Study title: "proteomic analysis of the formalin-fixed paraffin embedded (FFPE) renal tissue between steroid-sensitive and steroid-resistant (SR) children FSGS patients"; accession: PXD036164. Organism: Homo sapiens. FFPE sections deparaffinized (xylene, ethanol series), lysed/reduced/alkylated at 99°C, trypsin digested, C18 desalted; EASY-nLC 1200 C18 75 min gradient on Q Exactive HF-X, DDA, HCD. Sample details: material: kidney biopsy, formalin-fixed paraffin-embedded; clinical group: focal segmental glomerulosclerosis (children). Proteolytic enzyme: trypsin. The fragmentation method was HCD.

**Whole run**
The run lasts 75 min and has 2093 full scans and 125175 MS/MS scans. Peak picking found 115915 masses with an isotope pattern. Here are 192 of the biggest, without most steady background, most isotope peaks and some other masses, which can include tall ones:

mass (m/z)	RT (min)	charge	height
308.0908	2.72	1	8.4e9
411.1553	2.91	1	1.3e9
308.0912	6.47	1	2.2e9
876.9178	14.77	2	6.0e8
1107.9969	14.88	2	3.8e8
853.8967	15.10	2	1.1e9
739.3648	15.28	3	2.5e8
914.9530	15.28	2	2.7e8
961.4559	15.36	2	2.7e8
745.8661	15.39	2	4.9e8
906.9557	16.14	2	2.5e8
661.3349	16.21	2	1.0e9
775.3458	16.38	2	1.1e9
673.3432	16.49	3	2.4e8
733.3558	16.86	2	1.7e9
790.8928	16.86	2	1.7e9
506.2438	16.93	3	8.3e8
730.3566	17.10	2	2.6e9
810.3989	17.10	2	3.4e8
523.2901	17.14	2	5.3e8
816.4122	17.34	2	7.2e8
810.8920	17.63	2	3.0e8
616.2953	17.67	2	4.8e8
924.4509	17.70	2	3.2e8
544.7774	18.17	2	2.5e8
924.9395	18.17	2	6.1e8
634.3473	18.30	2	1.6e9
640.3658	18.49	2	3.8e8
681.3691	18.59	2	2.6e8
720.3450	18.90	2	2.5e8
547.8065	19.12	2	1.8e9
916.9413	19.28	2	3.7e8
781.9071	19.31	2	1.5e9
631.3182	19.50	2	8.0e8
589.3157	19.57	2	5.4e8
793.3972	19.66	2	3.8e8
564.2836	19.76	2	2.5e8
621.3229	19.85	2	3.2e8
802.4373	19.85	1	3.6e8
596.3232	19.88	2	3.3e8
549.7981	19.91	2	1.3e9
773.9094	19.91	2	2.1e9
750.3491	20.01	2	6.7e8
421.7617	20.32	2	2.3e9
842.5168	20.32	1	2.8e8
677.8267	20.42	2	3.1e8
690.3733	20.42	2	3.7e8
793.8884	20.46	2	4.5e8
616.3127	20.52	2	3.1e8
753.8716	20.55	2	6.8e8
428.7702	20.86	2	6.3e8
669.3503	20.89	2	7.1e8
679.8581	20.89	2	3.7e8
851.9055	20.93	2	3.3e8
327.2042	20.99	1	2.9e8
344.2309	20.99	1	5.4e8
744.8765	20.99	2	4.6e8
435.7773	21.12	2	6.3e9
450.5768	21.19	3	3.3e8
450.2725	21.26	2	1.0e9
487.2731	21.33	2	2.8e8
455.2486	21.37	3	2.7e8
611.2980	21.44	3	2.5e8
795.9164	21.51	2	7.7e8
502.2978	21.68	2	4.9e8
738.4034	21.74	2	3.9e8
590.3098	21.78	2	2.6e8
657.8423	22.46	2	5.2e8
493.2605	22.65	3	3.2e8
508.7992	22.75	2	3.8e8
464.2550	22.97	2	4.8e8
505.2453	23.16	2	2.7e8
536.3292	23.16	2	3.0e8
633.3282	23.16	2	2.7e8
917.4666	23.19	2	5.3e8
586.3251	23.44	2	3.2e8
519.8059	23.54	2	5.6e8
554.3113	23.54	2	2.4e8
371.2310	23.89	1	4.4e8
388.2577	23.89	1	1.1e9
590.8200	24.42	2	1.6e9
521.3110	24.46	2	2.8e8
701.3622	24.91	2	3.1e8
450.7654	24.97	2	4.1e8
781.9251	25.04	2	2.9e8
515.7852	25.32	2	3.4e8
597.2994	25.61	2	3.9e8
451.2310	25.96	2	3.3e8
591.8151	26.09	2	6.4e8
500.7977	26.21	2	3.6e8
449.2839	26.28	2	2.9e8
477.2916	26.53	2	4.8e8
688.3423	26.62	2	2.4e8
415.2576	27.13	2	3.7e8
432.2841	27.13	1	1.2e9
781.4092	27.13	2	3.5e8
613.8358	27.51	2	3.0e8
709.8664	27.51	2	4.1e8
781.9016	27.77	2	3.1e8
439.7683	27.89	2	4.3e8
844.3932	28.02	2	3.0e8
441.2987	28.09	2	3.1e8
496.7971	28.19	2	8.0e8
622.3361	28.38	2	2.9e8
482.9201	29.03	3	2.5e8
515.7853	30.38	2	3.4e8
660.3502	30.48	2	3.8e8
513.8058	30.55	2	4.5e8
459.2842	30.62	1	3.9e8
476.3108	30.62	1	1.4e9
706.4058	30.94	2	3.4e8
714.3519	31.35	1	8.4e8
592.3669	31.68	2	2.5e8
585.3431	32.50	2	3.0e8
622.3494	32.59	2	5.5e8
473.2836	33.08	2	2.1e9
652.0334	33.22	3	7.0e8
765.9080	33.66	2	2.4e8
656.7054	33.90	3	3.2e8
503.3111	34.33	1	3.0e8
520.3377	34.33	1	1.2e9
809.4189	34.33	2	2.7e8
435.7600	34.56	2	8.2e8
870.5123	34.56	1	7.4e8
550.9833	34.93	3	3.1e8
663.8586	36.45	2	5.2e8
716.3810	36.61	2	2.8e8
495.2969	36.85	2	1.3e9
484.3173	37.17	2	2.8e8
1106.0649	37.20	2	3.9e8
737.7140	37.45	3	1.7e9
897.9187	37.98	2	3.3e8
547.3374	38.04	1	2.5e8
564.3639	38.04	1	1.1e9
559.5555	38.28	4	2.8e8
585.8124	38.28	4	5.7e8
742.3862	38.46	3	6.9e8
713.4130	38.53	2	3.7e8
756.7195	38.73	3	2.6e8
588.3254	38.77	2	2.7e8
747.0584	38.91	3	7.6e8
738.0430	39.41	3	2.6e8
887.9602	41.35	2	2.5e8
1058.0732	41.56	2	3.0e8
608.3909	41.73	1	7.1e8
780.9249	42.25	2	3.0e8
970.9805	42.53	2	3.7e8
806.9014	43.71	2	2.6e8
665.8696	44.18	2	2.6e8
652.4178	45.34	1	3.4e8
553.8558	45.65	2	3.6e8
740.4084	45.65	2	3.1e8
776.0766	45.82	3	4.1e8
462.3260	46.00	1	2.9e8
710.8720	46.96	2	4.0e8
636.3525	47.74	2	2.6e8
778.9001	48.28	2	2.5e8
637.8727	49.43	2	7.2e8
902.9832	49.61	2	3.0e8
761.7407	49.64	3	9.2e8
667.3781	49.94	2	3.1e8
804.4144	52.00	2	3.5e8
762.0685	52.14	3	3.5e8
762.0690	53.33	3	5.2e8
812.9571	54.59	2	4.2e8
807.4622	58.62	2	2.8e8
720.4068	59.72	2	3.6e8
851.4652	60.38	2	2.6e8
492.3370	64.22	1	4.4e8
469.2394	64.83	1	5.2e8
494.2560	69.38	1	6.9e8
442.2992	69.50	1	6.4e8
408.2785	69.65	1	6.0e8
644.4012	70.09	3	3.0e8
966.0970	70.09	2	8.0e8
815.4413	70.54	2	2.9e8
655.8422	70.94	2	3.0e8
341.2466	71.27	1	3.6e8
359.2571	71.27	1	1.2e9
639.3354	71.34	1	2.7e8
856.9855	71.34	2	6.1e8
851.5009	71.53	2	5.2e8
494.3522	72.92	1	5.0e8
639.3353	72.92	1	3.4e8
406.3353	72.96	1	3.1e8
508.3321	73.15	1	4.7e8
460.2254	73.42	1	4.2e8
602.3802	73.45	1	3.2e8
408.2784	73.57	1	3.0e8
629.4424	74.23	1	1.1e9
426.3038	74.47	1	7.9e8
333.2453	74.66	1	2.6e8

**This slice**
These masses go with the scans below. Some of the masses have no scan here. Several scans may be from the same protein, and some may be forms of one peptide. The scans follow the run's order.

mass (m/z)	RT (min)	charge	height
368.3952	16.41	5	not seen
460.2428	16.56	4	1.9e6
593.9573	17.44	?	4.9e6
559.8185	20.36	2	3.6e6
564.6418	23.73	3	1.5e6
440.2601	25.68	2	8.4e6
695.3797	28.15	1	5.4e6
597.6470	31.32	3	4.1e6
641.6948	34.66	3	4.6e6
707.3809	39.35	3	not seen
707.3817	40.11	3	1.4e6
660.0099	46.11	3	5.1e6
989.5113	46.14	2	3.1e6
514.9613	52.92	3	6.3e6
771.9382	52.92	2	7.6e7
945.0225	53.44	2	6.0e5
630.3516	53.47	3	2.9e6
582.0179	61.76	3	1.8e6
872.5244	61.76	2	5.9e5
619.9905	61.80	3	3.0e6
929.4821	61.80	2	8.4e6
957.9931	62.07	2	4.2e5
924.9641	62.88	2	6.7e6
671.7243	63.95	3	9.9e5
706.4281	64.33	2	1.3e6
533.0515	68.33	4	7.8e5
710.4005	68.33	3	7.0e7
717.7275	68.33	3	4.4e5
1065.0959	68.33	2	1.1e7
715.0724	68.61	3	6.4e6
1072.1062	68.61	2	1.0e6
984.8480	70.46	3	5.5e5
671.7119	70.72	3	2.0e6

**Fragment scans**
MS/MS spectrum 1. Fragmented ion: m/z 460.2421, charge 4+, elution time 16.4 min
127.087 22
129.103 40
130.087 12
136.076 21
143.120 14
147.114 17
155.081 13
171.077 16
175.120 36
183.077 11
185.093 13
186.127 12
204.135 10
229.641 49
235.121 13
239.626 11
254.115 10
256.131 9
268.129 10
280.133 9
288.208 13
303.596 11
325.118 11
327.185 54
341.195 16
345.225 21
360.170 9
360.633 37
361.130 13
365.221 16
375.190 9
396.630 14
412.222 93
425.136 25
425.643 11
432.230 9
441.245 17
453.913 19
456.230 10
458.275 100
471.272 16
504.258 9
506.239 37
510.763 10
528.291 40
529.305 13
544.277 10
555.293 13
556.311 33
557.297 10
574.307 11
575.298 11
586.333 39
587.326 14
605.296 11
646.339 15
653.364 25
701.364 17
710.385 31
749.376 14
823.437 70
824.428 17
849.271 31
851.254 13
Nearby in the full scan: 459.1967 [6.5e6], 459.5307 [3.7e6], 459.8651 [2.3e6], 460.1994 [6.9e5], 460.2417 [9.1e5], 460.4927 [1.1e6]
Interpretation: (+27.99)-DKPHVNVGTIGHVDHGK
Confidence: speculative
Competing matches: none
Source protein: Elongation factor Tu, mitochondrial (TUFM, P49411), if the peptide is right
Labelled peaks: 129.103 (y1-H2O), 130.087 (y1-NH3), 147.114 (y1), 185.093 (b3++), 186.127 (y2-H2O), 204.135 (y2), 254.115 (b2-H2O), 341.195 (y3), 375.190 (y7++), 506.239 (b4), 510.763 (y10++), 555.293 (y5), 749.376 (y7)

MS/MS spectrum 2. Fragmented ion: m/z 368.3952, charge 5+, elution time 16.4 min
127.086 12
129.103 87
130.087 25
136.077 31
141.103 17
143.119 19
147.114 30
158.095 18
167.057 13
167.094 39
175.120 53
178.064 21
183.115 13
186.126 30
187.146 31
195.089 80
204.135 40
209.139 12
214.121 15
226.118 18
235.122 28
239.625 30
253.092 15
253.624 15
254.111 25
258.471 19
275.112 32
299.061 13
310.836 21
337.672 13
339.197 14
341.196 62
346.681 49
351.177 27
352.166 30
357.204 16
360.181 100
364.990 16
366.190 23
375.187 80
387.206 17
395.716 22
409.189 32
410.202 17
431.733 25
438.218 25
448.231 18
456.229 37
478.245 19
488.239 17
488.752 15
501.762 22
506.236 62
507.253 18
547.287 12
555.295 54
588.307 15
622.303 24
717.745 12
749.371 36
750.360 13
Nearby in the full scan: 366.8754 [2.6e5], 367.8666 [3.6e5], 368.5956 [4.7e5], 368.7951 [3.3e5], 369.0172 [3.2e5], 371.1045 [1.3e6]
Interpretation: (+27.99)-DKPHVNVGTIGHVDHGK
Confidence: good
Competing matches: none
Source protein: Elongation factor Tu, mitochondrial (TUFM, P49411)
Labelled peaks: 129.103 (y1-H2O), 130.087 (y1-NH3), 147.114 (y1), 167.094 (int. GH-CO), 186.126 (y2-H2O), 195.089 (int. GH), 204.135 (y2), 214.121 (int. VN), 235.122 (int. PH), 253.624 (b4++), 254.111 (b2-H2O), 337.672 (y6-H2O++), 341.196 (y3), 346.681 (y6++), 351.177 (b6-H2O++), 352.166 (int. HVD), 360.181 (b6++), 364.990 (p-NH3^5), 366.190 (y7-H2O++), 375.187 (y7++), 409.189 (int. GHVD), 431.733 (y8++), 438.218 (b8++), 448.231 (int. PHVN), 456.229 (y4), 478.245 (a4), 488.239 (b4-H2O), 488.752 (b9++), 501.762 (y10-H2O++), 506.236 (b4), 555.295 (y5), 749.371 (y7)

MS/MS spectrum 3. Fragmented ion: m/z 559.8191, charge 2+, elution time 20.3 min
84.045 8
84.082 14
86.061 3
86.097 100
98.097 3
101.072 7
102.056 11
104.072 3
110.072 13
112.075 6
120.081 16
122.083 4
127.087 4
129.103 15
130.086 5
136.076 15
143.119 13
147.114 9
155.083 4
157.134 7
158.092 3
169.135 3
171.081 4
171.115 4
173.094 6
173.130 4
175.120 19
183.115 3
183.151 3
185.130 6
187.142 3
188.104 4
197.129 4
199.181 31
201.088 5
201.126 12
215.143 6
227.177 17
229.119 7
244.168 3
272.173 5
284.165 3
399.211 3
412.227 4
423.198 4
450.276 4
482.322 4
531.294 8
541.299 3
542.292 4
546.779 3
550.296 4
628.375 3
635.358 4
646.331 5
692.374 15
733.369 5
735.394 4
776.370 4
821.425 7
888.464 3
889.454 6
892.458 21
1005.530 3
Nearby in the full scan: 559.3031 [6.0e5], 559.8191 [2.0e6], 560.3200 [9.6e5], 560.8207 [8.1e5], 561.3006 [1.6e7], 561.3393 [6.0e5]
Interpretation: ILAEGGGAK(+27.99)FK
Confidence: good
Competing matches: none
Source protein: Elongation factor Tu, mitochondrial (TUFM, P49411)
Labelled peaks: 84.045 (immonium E-H2O), 84.082 (immonium K-NH3), 86.097 (immonium L/I), 102.056 (immonium E), 120.081 (immonium F), 129.103 (y1-H2O), 130.086 (y1-NH3), 147.114 (y1), 157.134 (int. LA-CO), 173.094 (int. AE-CO), 185.130 (int. LA), 199.181 (a2), 201.088 (int. AE), 227.177 (b2), 450.276 (y3), 541.299 (b6), 635.358 (y6), 692.374 (y7), 821.425 (y8), 892.458 (y9), 1005.530 (y10)

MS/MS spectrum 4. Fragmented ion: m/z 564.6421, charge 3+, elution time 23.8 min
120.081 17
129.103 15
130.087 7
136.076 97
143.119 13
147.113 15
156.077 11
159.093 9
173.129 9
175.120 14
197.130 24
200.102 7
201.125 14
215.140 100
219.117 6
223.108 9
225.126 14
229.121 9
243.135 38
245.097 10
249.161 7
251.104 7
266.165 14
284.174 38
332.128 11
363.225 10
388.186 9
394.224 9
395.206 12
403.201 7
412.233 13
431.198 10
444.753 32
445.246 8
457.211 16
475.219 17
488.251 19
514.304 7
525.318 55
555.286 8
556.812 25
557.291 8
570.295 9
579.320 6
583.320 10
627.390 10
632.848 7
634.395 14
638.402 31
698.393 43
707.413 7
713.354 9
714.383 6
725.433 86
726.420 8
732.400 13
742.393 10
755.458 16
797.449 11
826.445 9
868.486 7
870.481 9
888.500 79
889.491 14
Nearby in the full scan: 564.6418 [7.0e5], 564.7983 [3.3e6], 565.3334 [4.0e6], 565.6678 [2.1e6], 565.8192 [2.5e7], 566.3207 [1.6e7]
Interpretation: no peptide assigned

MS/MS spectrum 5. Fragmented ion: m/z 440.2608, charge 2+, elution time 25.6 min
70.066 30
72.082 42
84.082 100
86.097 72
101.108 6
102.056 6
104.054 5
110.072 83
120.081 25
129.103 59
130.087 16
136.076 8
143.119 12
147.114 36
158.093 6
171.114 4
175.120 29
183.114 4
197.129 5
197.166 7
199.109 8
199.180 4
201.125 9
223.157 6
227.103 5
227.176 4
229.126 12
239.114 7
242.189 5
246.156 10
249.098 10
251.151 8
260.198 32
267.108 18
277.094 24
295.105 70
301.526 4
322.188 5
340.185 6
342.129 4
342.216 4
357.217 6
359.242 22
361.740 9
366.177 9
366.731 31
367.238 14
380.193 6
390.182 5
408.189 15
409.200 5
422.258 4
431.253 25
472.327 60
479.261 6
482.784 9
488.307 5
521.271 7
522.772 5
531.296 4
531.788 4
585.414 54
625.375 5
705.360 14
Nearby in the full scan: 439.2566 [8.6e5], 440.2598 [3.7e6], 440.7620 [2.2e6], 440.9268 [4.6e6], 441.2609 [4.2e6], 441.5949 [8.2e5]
Interpretation: (+27.99)-EHLLLAR
Confidence: good
Competing matches: none
Source protein: Elongation factor Tu, mitochondrial (TUFM, P49411)
Labelled peaks: 86.097 (immonium L/I), 102.056 (immonium E), 110.072 (immonium H), 158.093 (y1-NH3), 175.120 (y1), 199.180 (int. LL-CO), 223.157 (int. HL-CO), 227.176 (int. LL), 246.156 (y2), 251.151 (int. HL), 267.108 (a2), 277.094 (b2-H2O), 295.105 (b2), 342.216 (y3-NH3), 359.242 (y3), 361.740 (y6++), 380.193 (a3), 390.182 (b3-H2O), 408.189 (b3), 431.253 (p-H2O++), 472.327 (y4), 521.271 (b4), 585.414 (y5)

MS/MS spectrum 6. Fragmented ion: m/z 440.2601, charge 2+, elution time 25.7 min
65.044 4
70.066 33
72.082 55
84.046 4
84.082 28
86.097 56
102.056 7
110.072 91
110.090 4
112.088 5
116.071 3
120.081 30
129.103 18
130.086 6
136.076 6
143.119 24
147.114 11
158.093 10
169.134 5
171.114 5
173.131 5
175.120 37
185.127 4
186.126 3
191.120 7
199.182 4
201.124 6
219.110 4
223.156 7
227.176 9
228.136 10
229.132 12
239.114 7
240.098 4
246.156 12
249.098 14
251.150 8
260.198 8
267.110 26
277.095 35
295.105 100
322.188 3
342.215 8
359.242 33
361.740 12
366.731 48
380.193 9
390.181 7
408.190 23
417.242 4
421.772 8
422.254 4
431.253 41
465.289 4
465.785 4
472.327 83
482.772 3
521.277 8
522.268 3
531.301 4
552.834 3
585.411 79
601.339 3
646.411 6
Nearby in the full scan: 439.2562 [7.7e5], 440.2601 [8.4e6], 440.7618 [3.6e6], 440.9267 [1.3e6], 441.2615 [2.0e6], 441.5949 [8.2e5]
The same precursor as scan 5 and at about the same time. Recurring here: that scan's b3, b4, y1, y2, y3, y4, y5 and y6++.
Interpretation: (+27.99)-EHLLLAR
Confidence: good
Competing matches: none
Source protein: Elongation factor Tu, mitochondrial (TUFM, P49411)
Labelled peaks: 84.046 (immonium E-H2O), 86.097 (immonium L/I), 102.056 (immonium E), 110.072 (immonium H), 112.088 (immonium R-NH3), 158.093 (y1-NH3), 175.120 (y1), 199.182 (int. LL-CO), 223.156 (int. HL-CO), 227.176 (int. LL), 229.132 (y2-NH3), 246.156 (y2), 251.150 (int. HL), 267.110 (a2), 277.095 (b2-H2O), 295.105 (b2), 342.215 (y3-NH3), 359.242 (y3), 361.740 (y6++), 380.193 (a3), 390.181 (b3-H2O), 408.190 (b3), 431.253 (p-H2O++), 472.327 (y4), 521.277 (b4), 585.411 (y5)

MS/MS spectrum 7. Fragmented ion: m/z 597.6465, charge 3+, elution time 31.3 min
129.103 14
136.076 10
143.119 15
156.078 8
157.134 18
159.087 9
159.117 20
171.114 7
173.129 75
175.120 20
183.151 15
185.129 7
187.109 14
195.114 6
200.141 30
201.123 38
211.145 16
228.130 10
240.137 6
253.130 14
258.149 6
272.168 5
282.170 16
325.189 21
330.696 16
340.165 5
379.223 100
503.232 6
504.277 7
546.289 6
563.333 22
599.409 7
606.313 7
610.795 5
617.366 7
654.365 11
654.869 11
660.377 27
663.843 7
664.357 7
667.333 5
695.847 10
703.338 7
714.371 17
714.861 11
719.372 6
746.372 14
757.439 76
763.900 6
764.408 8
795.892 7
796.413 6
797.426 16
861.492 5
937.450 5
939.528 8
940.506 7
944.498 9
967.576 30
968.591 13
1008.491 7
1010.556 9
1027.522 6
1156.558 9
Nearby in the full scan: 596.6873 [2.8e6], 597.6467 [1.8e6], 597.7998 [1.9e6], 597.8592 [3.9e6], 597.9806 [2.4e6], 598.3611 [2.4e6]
Interpretation: TVVTGIEM(+15.99)FHK(+27.99)SLER
Confidence: good
Competing matches: none
Source protein: Elongation factor Tu, mitochondrial (TUFM, P49411)
Labelled peaks: 173.129 (a2), 175.120 (y1), 201.123 (b2), 504.277 (y4), 610.795 (y9++), 660.377 (y5), 663.843 (y11-CH4SO++), 667.333 (y10++), 695.847 (y11++), 714.371 (y12-CH4SO++), 746.372 (y12++), 763.900 (y13-CH4SO++), 764.408 (y13-CH4SO++ 13C), 795.892 (y13++), 797.426 (y6), 944.498 (y7)

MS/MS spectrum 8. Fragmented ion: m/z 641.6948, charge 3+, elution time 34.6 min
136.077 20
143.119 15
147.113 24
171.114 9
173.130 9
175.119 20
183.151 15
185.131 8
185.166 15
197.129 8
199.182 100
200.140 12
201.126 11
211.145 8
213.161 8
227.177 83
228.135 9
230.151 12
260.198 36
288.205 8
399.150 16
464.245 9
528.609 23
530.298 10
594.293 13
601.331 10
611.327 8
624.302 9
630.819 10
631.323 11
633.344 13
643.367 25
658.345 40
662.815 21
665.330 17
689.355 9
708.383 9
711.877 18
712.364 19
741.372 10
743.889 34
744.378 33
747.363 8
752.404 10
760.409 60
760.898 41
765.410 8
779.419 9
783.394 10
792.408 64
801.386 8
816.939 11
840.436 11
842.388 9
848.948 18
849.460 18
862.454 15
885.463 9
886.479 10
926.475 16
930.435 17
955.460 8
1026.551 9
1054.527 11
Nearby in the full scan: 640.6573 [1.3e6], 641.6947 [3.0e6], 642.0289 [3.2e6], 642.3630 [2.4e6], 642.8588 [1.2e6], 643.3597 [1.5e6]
Interpretation: IILPPEK(+14.02)ELAM(+15.99)PGEDLK
Confidence: speculative
Competing matches: IILPPE(+14.02)KELAM(+15.99)PGEDLK [speculative]; IILPPEKE(+14.02)LAM(+15.99)PGEDLK [speculative]
The doubt is over which residue is modified.
Source protein: Elongation factor Tu, mitochondrial (TUFM, P49411), if the peptide is right
Labelled peaks under the best match: 147.113 (y1), 199.182 (a2), 227.177 (b2), 260.198 (y2), 399.150 (int. PGED), 528.609 (y14+++), 658.345 (y6), 711.877 (y13-CH4SO++), 743.889 (y13++), 760.409 (y14-CH4SO++), 783.394 (y14-H2O++), 792.408 (y14++), 840.436 (y15-NH3++), 848.948 (y15++)

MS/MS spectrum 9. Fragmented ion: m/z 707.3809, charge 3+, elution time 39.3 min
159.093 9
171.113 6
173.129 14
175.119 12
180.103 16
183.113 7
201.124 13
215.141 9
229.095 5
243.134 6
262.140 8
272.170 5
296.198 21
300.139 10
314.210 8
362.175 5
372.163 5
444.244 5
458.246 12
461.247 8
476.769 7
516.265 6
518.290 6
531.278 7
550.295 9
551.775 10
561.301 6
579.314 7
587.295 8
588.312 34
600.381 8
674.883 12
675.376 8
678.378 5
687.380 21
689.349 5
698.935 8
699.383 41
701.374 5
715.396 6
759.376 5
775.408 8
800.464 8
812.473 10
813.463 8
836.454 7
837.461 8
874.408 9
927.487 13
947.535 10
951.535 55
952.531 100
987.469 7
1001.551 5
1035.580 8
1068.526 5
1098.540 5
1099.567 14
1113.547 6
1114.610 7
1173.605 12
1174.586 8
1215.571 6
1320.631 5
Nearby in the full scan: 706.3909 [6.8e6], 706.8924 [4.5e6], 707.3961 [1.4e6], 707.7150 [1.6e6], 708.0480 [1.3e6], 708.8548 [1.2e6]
Interpretation: K(+14.02)LLEM(+15.99)EEQAAFLVGSATPR
Confidence: speculative
Competing matches: KLLE(+14.02)M(+15.99)EEQAAFLVGSATPR [speculative]; KLLEM(+15.99)E(+14.02)EQAAFLVGSATPR [speculative]; KLLEM(+15.99)EE(+14.02)QAAFLVGSATPR [speculative]
The doubt is over which residue is modified.
Source protein: Amine oxidase [copper-containing] 3 (AOC3, Q16853), if the peptide is right
Labelled peaks under the best match: 175.119 (y1), 272.170 (y2), 516.265 (b8++), 551.775 (b9++), 587.295 (b10++), 588.312 (y6), 687.380 (y7), 701.374 (p-H2O+++), 800.464 (y8), 947.535 (y9), 1001.551 (y10-NH3)

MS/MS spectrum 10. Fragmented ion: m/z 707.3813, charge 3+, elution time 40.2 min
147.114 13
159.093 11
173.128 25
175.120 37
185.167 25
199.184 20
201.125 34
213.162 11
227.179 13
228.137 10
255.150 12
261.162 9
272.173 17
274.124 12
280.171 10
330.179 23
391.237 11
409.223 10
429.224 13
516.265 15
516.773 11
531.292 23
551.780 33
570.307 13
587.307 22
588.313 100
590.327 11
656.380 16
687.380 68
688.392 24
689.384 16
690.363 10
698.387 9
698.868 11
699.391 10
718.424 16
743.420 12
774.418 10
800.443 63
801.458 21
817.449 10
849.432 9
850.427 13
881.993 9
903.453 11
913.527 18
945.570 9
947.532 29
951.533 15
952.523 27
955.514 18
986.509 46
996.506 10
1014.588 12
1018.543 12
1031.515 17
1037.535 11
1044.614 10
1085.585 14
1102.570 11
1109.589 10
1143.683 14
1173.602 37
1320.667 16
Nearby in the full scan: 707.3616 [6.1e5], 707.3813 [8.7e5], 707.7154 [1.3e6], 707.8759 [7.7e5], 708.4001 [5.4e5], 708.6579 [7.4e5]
Interpretation: K(+14.02)LLEM(+15.99)EEQAAFLVGSATPR
Confidence: tentative
Competing matches: KLLE(+14.02)M(+15.99)EEQAAFLVGSATPR [speculative]; KLLEM(+15.99)E(+14.02)EQAAFLVGSATPR [speculative]
The doubt is over which residue is modified.
Source protein: Amine oxidase [copper-containing] 3 (AOC3, Q16853)
Labelled peaks under the best match: 175.120 (y1), 255.150 (y2-NH3), 272.173 (y2), 516.265 (b8++), 531.292 (y5), 551.780 (b9++), 570.307 (y6-H2O), 588.313 (y6), 687.380 (y7), 774.418 (b6), 903.453 (b7), 947.532 (y9), 1031.515 (b8), 1109.589 (b10-CH4SO), 1173.602 (b10), 1320.667 (b11)

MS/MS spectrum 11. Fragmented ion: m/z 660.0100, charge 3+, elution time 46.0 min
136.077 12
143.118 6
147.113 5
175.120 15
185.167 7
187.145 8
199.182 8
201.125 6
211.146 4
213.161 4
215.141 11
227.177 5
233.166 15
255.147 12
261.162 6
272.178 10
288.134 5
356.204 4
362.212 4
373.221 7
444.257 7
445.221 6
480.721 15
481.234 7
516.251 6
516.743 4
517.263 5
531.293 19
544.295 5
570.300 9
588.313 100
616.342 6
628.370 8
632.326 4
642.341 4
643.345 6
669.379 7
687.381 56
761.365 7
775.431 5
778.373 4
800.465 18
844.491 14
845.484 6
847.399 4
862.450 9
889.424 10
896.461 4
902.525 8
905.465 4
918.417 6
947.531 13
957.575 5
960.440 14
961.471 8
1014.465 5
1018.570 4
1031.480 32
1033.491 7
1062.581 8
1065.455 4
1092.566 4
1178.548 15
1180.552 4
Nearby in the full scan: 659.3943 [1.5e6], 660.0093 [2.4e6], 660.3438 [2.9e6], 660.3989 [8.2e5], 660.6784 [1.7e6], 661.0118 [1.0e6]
Interpretation: LLEM(+15.99)EEQAAFLVGSATPR
Confidence: firm
Competing matches: none
Source protein: Amine oxidase [copper-containing] 3 (AOC3, Q16853)
Labelled peaks: 175.120 (y1), 185.167 (int. LV-CO), 199.182 (a2), 213.161 (int. LV), 227.177 (b2), 233.166 (int. FL-CO), 255.147 (y2-NH3), 261.162 (int. FL), 373.221 (y3), 444.257 (y4), 531.293 (y5), 570.300 (y6-H2O), 588.313 (y6), 669.379 (y7-H2O), 687.381 (y7), 800.465 (y8), 947.531 (y9), 960.440 (b8), 1018.570 (y10), 1031.480 (b9), 1178.548 (b10)

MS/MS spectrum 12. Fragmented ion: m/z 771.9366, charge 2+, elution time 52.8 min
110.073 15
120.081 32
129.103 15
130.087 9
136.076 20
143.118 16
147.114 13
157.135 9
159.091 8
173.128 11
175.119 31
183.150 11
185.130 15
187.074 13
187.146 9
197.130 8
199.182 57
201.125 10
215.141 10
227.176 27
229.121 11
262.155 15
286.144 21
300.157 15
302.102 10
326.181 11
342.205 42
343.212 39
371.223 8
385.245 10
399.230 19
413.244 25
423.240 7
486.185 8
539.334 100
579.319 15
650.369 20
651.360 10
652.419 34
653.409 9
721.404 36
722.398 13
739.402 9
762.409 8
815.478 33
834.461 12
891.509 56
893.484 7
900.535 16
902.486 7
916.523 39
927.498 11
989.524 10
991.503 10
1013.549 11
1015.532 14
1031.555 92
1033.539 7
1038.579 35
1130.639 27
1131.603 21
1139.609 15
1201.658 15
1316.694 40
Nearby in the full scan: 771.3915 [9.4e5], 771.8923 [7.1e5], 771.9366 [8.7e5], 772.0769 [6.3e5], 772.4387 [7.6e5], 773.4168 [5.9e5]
Interpretation: LLDAVDTYIPVPAR
Confidence: firm
Competing matches: none
Source protein: Elongation factor Tu, mitochondrial (TUFM, P49411)
Labelled peaks: 136.076 (immonium Y), 175.119 (y1), 187.074 (int. DA), 197.130 (int. PV), 199.182 (a2), 201.125 (int. LD-CO), 227.176 (b2), 229.121 (int. LD), 286.144 (int. DAV), 300.157 (int. LDA), 326.181 (y3-NH3), 342.205 (b3), 343.212 (y3), 385.245 (a4), 399.230 (int. LDAV), 413.244 (b4), 539.334 (y5), 652.419 (y6), 815.478 (y7), 916.523 (y8), 1013.549 (y9-H2O), 1031.555 (y9), 1130.639 (y10), 1201.658 (y11), 1316.694 (y12)

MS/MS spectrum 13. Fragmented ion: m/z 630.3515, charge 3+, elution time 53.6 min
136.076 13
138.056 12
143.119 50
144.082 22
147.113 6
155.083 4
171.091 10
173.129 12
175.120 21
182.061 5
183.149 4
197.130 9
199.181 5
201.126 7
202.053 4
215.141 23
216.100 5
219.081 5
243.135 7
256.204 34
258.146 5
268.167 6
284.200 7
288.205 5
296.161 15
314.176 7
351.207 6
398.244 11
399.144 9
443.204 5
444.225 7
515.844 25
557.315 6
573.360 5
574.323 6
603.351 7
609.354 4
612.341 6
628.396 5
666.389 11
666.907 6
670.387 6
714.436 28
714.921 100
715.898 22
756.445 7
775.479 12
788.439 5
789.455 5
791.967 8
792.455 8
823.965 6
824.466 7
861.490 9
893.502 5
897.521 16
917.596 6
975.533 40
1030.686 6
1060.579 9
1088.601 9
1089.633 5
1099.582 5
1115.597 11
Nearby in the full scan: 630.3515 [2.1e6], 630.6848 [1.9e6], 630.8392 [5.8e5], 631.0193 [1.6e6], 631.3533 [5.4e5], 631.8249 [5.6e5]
Interpretation: ELAM(+15.99)PGEDLK(+14.02)FNLILR
Confidence: good
Competing matches: none
Source protein: Elongation factor Tu, mitochondrial (TUFM, P49411)
Labelled peaks: 175.120 (y1), 215.141 (a2), 243.135 (b2), 288.205 (y2), 296.161 (b3-H2O), 314.176 (b3), 443.204 (b4-H2O), 515.844 (y8++), 573.360 (y9++), 666.389 (y11++), 714.921 (y12++), 775.479 (y6), 788.439 (y13++), 823.965 (y14++), 824.466 (y14++ 13C), 917.596 (y7), 1030.686 (y8)

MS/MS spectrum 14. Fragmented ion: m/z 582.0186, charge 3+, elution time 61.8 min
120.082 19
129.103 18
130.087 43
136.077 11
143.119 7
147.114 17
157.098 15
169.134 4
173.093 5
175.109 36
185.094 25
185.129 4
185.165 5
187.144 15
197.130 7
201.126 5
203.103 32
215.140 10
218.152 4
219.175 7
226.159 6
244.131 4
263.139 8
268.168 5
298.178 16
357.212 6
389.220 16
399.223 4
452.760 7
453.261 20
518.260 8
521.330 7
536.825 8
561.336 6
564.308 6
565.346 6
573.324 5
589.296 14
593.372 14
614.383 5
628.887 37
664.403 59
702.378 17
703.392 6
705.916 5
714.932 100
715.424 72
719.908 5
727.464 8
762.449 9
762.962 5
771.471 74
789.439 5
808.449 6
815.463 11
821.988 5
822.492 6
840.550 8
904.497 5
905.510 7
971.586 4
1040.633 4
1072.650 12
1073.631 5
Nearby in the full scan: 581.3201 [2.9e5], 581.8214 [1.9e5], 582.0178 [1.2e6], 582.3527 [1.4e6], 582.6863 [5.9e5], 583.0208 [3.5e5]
Interpretation: TTLTAAITK(+28.03)ILAEGGGAK
Confidence: good
Competing matches: none
Source protein: Elongation factor Tu, mitochondrial (TUFM, P49411)
Labelled peaks: 129.103 (y1-H2O), 130.087 (y1-NH3), 147.114 (y1), 173.093 (int. TA), 175.109 (a2), 185.094 (b2-H2O), 185.129 (int. AI), 187.144 (int. TL-CO), 197.130 (int. TL-H2O), 201.126 (y2-NH3), 203.103 (b2), 215.140 (int. TL), 218.152 (y2), 244.131 (int. TAA), 298.178 (b3-H2O), 389.220 (y5), 399.223 (b4-H2O), 518.260 (y6), 536.825 (y11++), 589.296 (y7), 593.372 (y12++), 628.887 (y13++), 664.403 (y14++), 702.378 (y8), 705.916 (y15-H2O++), 714.932 (y15++), 762.449 (y16-H2O++), 762.962 (y16-NH3++), 771.471 (y16++), 815.463 (y9), 821.988 (y17++), 822.492 (y17++ 13C), 971.586 (y10), 1072.650 (y11)

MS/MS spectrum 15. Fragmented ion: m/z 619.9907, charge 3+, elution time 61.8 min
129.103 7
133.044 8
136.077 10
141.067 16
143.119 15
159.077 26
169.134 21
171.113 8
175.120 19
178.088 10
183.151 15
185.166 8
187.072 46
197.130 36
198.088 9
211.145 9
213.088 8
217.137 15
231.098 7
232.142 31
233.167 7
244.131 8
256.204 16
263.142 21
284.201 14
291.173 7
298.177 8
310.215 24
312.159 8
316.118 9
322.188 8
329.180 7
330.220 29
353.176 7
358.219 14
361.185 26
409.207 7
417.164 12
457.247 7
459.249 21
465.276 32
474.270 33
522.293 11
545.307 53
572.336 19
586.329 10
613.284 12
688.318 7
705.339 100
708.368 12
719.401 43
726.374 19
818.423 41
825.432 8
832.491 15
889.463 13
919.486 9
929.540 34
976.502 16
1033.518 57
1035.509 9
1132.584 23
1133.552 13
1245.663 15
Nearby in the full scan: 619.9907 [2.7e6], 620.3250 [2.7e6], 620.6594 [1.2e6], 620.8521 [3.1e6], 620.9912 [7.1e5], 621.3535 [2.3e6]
Interpretation: GEETPVIVGSALC(+57.02)ALEGR
Confidence: firm
Competing matches: none
Source protein: Elongation factor Tu, mitochondrial (TUFM, P49411)
Labelled peaks: 133.044 (immonium C(cam)), 159.077 (a2), 169.134 (int. PV-CO), 175.120 (y1), 187.072 (b2), 197.130 (int. PV), 213.088 (int. ET-H2O), 231.098 (int. ET), 232.142 (y2), 244.131 (int. VGS), 298.177 (int. TPV), 310.215 (int. PVI), 316.118 (b3), 353.176 (y6++), 361.185 (y3), 417.164 (b4), 457.247 (y4-NH3), 474.270 (y4), 545.307 (y5), 613.284 (b6), 688.318 (y6-NH3), 705.339 (y6), 708.368 (b7-H2O), 726.374 (b7), 818.423 (y7), 825.432 (b8), 889.463 (y8), 976.502 (y9), 1033.518 (y10), 1132.584 (y11), 1245.663 (y12)

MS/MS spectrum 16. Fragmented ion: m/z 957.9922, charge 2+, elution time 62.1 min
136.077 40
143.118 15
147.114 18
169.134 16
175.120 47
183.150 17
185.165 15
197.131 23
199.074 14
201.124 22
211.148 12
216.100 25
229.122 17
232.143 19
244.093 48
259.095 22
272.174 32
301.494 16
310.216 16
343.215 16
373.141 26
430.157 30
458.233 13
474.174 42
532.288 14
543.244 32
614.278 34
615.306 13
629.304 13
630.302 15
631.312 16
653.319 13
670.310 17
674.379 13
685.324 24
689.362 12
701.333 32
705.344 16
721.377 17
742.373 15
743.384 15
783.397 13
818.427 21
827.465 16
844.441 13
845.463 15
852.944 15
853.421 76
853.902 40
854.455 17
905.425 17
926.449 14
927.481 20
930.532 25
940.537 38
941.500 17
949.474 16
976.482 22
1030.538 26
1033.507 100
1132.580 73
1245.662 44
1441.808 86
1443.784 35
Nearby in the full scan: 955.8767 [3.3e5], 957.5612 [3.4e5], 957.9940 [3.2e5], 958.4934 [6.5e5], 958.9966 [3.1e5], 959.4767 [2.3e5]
Compared with scan 15, this peptide measures about 57.02 Da heavier. Shared peaks include scan 15's y1, y2, y6, y7, y9, y10, y11 and y12. Moved by the same mass: that scan's b2 to 244.093, b3 to 373.141, b4 to 474.174, b6 to 670.310, b7 to 783.397.
Interpretation: (+57.02)-GEETPVIVGSALC(+57.02)ALEGR
Confidence: fair
Competing matches: none
Source protein: Elongation factor Tu, mitochondrial (TUFM, P49411), if the peptide is right
Labelled peaks: 175.120 (y1), 216.100 (a2), 232.143 (y2), 244.093 (b2), 310.216 (int. PVI), 373.141 (b3), 474.174 (b4), 670.310 (b6), 705.344 (y6), 783.397 (b7), 818.427 (y7), 949.474 (p-NH3++), 976.482 (y9), 1033.507 (y10), 1132.580 (y11), 1245.662 (y12), 1441.808 (y14)

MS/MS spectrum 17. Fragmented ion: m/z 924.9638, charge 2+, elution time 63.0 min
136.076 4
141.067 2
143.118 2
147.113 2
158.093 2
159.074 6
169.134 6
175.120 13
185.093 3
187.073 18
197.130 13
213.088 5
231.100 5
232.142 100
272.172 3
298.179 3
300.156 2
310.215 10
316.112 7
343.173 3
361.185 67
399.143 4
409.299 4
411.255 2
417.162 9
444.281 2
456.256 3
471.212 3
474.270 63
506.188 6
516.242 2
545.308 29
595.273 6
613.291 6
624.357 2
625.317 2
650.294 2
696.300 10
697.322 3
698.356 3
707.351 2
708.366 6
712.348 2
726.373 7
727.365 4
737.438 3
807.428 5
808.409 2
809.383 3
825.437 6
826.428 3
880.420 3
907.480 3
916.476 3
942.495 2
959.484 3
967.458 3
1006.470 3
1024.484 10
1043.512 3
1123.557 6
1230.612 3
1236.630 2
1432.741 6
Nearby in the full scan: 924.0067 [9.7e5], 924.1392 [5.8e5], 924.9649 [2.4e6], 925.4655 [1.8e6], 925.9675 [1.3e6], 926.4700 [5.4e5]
Against scan 15, this peptide measures about 9.04 Da lighter. The peaks in common include scan 15's b6, b7, b8, y1, y2, y3, y4 and y5. Shifted by that mass: scan 15's y6 to 696.300, y7 to 809.383, y8 to 880.420, y9 to 967.458, y10 to 1024.484.
Interpretation: GEETPVIVGSALC(+47.98)ALEGR
Confidence: good
Competing matches: none
Source protein: Elongation factor Tu, mitochondrial (TUFM, P49411)
Labelled peaks: 158.093 (y1-NH3), 159.074 (a2), 169.134 (int. PV-CO), 175.120 (y1), 187.073 (b2), 197.130 (int. PV), 213.088 (int. ET-H2O), 231.100 (int. ET), 232.142 (y2), 298.179 (int. TPV), 300.156 (int. LEG), 310.215 (int. PVI), 316.112 (b3), 343.173 (y3-H2O), 361.185 (y3), 417.162 (b4), 456.256 (y4-H2O), 474.270 (y4), 545.308 (y5), 595.273 (b6-H2O), 613.291 (b6), 696.300 (y6), 708.366 (b7-H2O), 726.373 (b7), 807.428 (b8-H2O), 809.383 (y7), 825.437 (b8), 880.420 (y8), 967.458 (y9), 1006.470 (y10-H2O), 1024.484 (y10), 1123.557 (y11), 1236.630 (y12), 1432.741 (y14)

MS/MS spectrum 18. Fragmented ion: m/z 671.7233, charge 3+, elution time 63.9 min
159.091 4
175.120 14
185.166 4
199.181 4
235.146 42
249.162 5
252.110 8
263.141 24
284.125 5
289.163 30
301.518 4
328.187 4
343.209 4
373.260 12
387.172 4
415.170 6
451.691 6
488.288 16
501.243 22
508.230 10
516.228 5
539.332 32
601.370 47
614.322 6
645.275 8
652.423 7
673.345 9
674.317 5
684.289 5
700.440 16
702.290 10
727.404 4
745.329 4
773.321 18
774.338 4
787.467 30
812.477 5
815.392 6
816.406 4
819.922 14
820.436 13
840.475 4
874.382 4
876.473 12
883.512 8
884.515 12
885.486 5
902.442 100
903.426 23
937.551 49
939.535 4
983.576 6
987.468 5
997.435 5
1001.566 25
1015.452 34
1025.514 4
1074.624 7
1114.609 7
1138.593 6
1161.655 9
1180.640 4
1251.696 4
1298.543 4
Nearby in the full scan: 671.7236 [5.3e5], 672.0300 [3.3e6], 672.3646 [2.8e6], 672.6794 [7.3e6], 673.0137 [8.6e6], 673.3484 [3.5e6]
Interpretation: SVQK(+28.03)LLDAVDTYIPVPAR
Confidence: speculative
Competing matches: none
Source protein: Elongation factor Tu, mitochondrial (TUFM, P49411), if the peptide is right
Labelled peaks: 175.120 (y1), 343.209 (y3), 539.332 (y5), 652.423 (y6), 812.477 (b7), 883.512 (b8), 884.515 (b16++), 1180.640 (b11-H2O)

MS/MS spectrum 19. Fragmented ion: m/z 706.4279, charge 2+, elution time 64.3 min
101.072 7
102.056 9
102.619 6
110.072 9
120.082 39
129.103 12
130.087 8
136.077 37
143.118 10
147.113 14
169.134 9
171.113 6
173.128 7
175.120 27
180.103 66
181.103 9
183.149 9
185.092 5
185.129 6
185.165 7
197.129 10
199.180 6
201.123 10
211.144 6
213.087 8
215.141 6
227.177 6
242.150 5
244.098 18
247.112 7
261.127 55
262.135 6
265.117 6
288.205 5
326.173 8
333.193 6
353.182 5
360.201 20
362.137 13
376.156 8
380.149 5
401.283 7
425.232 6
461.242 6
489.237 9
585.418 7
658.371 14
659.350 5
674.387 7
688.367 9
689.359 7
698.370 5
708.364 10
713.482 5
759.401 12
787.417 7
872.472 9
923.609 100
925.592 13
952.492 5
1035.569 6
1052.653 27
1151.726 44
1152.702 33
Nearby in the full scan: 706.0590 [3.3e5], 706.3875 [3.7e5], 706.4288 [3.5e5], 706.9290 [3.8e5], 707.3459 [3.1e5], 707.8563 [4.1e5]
Interpretation: LM(+15.99)VEPLQAILIR
Confidence: firm
Competing matches: none
Source protein: Cullin-2 (CUL2, Q13617)
Labelled peaks: 101.072 (immonium Q), 102.056 (immonium E), 175.120 (y1), 197.129 (b2-CH4SO), 261.127 (b2), 288.205 (y2), 326.173 (int. VEP), 360.201 (b3), 376.156 (int. M(+15.99)VE), 401.283 (y3), 489.237 (b4), 585.418 (y5), 713.482 (y6), 923.609 (y8), 1052.653 (y9), 1151.726 (y10)

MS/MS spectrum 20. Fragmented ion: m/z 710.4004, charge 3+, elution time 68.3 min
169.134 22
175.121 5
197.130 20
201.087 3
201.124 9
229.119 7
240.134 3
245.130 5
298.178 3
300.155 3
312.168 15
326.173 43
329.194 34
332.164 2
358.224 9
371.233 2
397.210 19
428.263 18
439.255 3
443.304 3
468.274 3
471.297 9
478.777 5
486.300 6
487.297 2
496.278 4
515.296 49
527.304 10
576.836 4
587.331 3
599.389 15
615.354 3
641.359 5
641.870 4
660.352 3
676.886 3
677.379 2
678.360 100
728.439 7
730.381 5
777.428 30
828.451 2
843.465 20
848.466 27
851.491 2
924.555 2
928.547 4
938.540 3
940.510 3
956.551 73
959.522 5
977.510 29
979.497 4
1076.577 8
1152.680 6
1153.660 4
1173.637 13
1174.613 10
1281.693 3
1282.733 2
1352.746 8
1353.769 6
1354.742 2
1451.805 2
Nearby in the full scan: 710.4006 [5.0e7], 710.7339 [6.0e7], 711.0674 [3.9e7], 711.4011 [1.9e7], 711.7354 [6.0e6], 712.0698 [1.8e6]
Interpretation: DLEKPFLLPVEAVYSVPGR
Confidence: firm
Competing matches: none
Source protein: Elongation factor Tu, mitochondrial (TUFM, P49411)
Labelled peaks: 169.134 (int. PV-CO), 175.121 (y1), 197.130 (int. PV), 201.087 (int. EA), 201.124 (a2), 229.119 (b2), 245.130 (int. PF), 300.155 (int. VEA), 312.168 (y3-NH3), 326.173 (int. PVE), 329.194 (y3), 371.233 (int. LEK), 397.210 (int. PVEA), 428.263 (y4), 439.255 (int. LPVE), 471.297 (int. PFLL), 478.777 (b8++), 496.278 (int. PVEAV), 515.296 (y5), 527.304 (b9++), 576.836 (b10++), 641.359 (b11++), 660.352 (y6-H2O), 676.886 (b12++), 678.360 (y6), 730.381 (b6), 777.428 (y7), 843.465 (b7), 848.466 (y8), 928.547 (a8), 938.540 (b8-H2O), 940.510 (b17-H2O++), 956.551 (b8), 977.510 (y9), 1076.577 (y10), 1152.680 (b10), 1173.637 (y11), 1352.746 (b12), 1451.805 (b13)

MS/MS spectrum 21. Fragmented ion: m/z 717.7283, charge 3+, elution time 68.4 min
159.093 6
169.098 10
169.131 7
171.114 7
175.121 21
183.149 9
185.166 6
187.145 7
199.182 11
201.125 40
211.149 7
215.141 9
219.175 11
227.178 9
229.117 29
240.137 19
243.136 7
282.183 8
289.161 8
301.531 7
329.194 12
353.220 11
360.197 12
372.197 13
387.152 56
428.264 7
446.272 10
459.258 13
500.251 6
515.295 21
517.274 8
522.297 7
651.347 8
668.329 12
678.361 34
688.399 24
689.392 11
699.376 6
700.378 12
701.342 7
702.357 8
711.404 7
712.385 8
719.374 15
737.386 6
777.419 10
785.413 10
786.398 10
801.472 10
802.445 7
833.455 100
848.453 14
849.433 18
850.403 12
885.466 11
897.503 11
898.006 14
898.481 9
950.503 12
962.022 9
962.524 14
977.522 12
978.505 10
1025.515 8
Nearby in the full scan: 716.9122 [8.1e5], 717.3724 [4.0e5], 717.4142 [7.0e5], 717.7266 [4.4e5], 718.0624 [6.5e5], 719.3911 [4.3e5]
Relative to scan 20, this peptide measures about 21.98 Da heavier. The peaks in common include that scan's b2, y1, y3, y4, y5, y6, y7 and y8.
Interpretation: DLEKPFLLPVEAVYSVPGR with a sodium ion in place of a proton (+21.982 Da); the site is not settled
Confidence: good
Competing matches: none
Source protein: Elongation factor Tu, mitochondrial (TUFM, P49411)
Labelled peaks: 175.121 (y1), 201.125 (a2), 229.117 (b2), 329.194 (y3), 428.264 (y4), 500.251 (y9++), 515.295 (y5), 678.361 (y6), 711.404 (y13++), 777.419 (y7), 833.455 (y15++), 848.453 (y8), 897.503 (y16++), 898.006 (y16++ 13C), 962.022 (y17++), 962.524 (y17++ 13C)

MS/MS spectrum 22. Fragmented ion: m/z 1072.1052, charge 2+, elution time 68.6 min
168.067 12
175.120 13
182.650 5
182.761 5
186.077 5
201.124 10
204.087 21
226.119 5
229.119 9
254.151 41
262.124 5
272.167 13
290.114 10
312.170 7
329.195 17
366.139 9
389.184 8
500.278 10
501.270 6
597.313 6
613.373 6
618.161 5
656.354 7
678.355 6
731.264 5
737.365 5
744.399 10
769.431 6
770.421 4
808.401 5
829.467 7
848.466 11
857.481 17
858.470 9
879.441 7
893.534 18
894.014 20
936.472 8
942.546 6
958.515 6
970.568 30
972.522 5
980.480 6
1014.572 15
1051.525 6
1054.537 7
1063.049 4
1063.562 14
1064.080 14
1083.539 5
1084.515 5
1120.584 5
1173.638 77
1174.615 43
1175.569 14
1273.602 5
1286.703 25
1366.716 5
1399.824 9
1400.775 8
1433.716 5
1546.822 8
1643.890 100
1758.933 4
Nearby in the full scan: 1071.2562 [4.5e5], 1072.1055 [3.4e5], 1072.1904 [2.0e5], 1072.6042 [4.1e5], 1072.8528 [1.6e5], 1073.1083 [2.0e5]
Against scan 20, the neutral mass is about 14.02 Da heavier. Shared peaks include scan 20's b2, y1, y3, y6, y8 and y11. Moved by the same mass: that scan's b6 to 744.399, b7 to 857.481, b8 to 970.568.
Interpretation: DLEK(+14.02)PFLLPVEAVYSVPGR
Confidence: good
Competing matches: none
Source protein: Elongation factor Tu, mitochondrial (TUFM, P49411)
Labelled peaks: 175.120 (y1), 201.124 (a2), 229.119 (b2), 254.151 (int. VPG), 312.170 (y3-NH3), 329.195 (y3), 500.278 (b4), 597.313 (b5), 678.355 (y6), 744.399 (b6), 848.466 (y8), 857.481 (b7), 858.470 (b15++), 893.534 (y16++), 970.568 (b8), 1014.572 (y18++), 1063.562 (p-NH3++), 1173.638 (y11), 1286.703 (y12), 1643.890 (y15)

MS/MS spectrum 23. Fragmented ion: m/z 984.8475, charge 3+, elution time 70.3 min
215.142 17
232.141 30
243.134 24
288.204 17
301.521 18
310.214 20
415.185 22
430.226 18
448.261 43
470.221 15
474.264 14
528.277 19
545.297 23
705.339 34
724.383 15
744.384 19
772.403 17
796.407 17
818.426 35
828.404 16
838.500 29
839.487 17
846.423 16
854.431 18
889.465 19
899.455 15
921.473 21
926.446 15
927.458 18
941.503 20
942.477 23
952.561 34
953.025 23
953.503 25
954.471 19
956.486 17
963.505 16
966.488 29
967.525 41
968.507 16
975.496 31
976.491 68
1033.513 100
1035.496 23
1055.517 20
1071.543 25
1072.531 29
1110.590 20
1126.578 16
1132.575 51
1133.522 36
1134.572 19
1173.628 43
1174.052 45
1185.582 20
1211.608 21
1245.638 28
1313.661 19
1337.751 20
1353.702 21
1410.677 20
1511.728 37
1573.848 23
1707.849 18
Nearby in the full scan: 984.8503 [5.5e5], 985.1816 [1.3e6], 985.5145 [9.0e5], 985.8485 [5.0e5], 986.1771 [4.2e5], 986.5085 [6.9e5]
Compared with scan 15, this peptide measures about 1094.57 Da heavier. The peaks in common include that scan's y5, y6, y7, y8, y9, y10, y11 and y12. Moved by the same mass: that scan's b3 to 1410.677 (b12 here), b4 to 1511.728 (b13 here), b6 to 1707.849 (b15 here).
Interpretation: ELLTEFGYK(+14.02)GEETPVIVGSALC(+57.02)ALEGR
Confidence: tentative
Competing matches: ELLTEFGYKGE(+14.02)ETPVIVGSALC(+57.02)ALEGR [speculative]; ELLTEFGYKGEE(+14.02)TPVIVGSALC(+57.02)ALEGR [speculative]
The doubt is over which residue is modified.
Source protein: Elongation factor Tu, mitochondrial (TUFM, P49411), if the peptide is right
Labelled peaks under the best match: 215.142 (a2), 232.141 (y2), 243.134 (b2), 310.214 (int. PVI), 474.264 (y4), 528.277 (y5-NH3), 545.297 (y5), 705.339 (y6), 818.426 (y7), 854.431 (b15++), 889.465 (y8), 976.491 (y9), 1033.513 (y10), 1110.590 (y21++), 1132.575 (y11), 1134.572 (b10-H2O), 1245.638 (y12), 1410.677 (b12), 1511.728 (b13), 1707.849 (b15)

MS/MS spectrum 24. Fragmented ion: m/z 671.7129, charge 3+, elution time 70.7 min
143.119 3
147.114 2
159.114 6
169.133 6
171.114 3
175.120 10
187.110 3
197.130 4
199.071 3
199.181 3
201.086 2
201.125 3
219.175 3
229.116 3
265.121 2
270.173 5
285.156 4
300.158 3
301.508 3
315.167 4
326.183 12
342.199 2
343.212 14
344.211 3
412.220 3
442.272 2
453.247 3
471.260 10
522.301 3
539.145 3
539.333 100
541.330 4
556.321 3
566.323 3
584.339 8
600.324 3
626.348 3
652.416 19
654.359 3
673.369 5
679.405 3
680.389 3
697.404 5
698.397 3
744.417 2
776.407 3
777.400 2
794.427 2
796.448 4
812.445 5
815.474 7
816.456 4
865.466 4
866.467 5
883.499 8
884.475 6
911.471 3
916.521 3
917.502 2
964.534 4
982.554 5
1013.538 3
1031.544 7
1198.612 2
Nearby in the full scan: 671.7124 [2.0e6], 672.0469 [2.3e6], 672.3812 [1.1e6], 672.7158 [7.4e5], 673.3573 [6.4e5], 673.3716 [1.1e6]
Against scan 12, this peptide measures about 470.26 Da heavier. The peaks in common include that scan's y1, y3, y5, y6, y7, y8 and y9. Moved by the same mass: scan 12's b3 to 812.445 (b7 here), b4 to 883.499 (b8 here).
Interpretation: SVQK(+27.99)LLDAVDTYIPVPAR
Confidence: good
Competing matches: none
Source protein: Elongation factor Tu, mitochondrial (TUFM, P49411)
Labelled peaks: 143.119 (int. AV-CO), 159.114 (a2), 169.133 (int. PV-CO), 171.114 (int. AV), 175.120 (y1), 187.110 (b2), 197.130 (int. PV), 201.125 (int. LD-CO), 229.116 (int. LD), 270.173 (y5++), 285.156 (int. QK(+27.99)), 300.158 (int. LDA), 315.167 (b3), 326.183 (y3-NH3), 343.212 (y3), 442.272 (y4), 453.247 (b4-H2O), 471.260 (b4), 522.301 (y5-NH3), 539.333 (y5), 566.323 (b5-H2O), 584.339 (b5), 652.416 (y6), 679.405 (b6-H2O), 680.389 (b6-NH3), 777.400 (b14-H2O++), 794.427 (b7-H2O), 812.445 (b7), 815.474 (y7), 865.466 (b8-H2O), 866.467 (b8-NH3), 883.499 (b8), 884.475 (b16++), 911.471 (b17-NH3++), 916.521 (y8), 964.534 (b9-H2O), 982.554 (b9), 1013.538 (y9-H2O), 1031.544 (y9), 1198.612 (b11)

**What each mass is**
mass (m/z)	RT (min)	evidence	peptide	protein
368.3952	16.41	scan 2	(+27.99)-DKPHVNVGTIGHVDHGK	TUFM
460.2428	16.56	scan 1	(+27.99)-DKPHVNVGTIGHVDHGK (only a guess)	TUFM, if the peptide is right
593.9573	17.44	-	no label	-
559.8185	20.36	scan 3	ILAEGGGAK(+27.99)FK	TUFM
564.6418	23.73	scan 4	no label	-
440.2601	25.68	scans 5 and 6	(+27.99)-EHLLLAR	TUFM
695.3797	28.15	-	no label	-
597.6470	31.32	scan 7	TVVTGIEM(+15.99)FHK(+27.99)SLER	TUFM
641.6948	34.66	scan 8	IILPPEK(+14.02)ELAM(+15.99)PGEDLK (only a guess)	TUFM, if the peptide is right
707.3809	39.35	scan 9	K(+14.02)LLEM(+15.99)EEQAAFLVGSATPR (only a guess)	AOC3, if the peptide is right
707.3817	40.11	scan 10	K(+14.02)LLEM(+15.99)EEQAAFLVGSATPR (site uncertain)	AOC3
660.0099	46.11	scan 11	LLEM(+15.99)EEQAAFLVGSATPR	AOC3
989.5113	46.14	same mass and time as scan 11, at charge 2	LLEM(+15.99)EEQAAFLVGSATPR	AOC3
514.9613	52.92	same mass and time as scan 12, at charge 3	LLDAVDTYIPVPAR	TUFM
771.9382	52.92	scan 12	LLDAVDTYIPVPAR	TUFM
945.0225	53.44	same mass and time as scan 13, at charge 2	ELAM(+15.99)PGEDLK(+14.02)FNLILR	TUFM
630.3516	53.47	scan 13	ELAM(+15.99)PGEDLK(+14.02)FNLILR	TUFM
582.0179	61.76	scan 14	TTLTAAITK(+28.03)ILAEGGGAK	TUFM
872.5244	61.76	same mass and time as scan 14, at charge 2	TTLTAAITK(+28.03)ILAEGGGAK	TUFM
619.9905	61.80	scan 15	GEETPVIVGSALC(+57.02)ALEGR	TUFM
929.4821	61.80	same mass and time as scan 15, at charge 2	GEETPVIVGSALC(+57.02)ALEGR	TUFM
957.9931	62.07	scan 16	(+57.02)-GEETPVIVGSALC(+57.02)ALEGR (uncertain)	TUFM, if the peptide is right
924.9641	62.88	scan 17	GEETPVIVGSALC(+47.98)ALEGR	TUFM
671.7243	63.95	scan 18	SVQK(+28.03)LLDAVDTYIPVPAR (only a guess)	TUFM, if the peptide is right
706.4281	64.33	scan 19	LM(+15.99)VEPLQAILIR	CUL2
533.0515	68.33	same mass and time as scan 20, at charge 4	DLEKPFLLPVEAVYSVPGR	TUFM
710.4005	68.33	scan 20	DLEKPFLLPVEAVYSVPGR	TUFM
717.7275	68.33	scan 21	DLEKPFLLPVEAVYSVPGR with a sodium ion in place of a proton (+21.982 Da) (unlocalised)	TUFM
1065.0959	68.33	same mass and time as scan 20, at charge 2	DLEKPFLLPVEAVYSVPGR	TUFM
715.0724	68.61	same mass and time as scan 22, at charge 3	DLEK(+14.02)PFLLPVEAVYSVPGR	TUFM
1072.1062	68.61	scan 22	DLEK(+14.02)PFLLPVEAVYSVPGR	TUFM
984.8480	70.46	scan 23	ELLTEFGYK(+14.02)GEETPVIVGSALC(+57.02)ALEGR (uncertain)	TUFM, if the peptide is right
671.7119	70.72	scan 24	SVQK(+27.99)LLDAVDTYIPVPAR	TUFM

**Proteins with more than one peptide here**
- Scans 2, 3, 5, 6, 7, 12, 13, 14, 15, 17, 20, 21, 22 and 24: 10 peptides of Elongation factor Tu, mitochondrial (TUFM, P49411). These scans cover residues 57-93, 166-172, 213-230, 238-274, 304-318 and 399-414 of its 455 residues. Scans 1, 8, 16, 18 and 23 may belong here too.
- Scans 10 and 11: 2 peptides of Amine oxidase [copper-containing] 3 (AOC3, Q16853). These scans cover residues 567-585 of its 763 residues. Scan 9 may belong here too.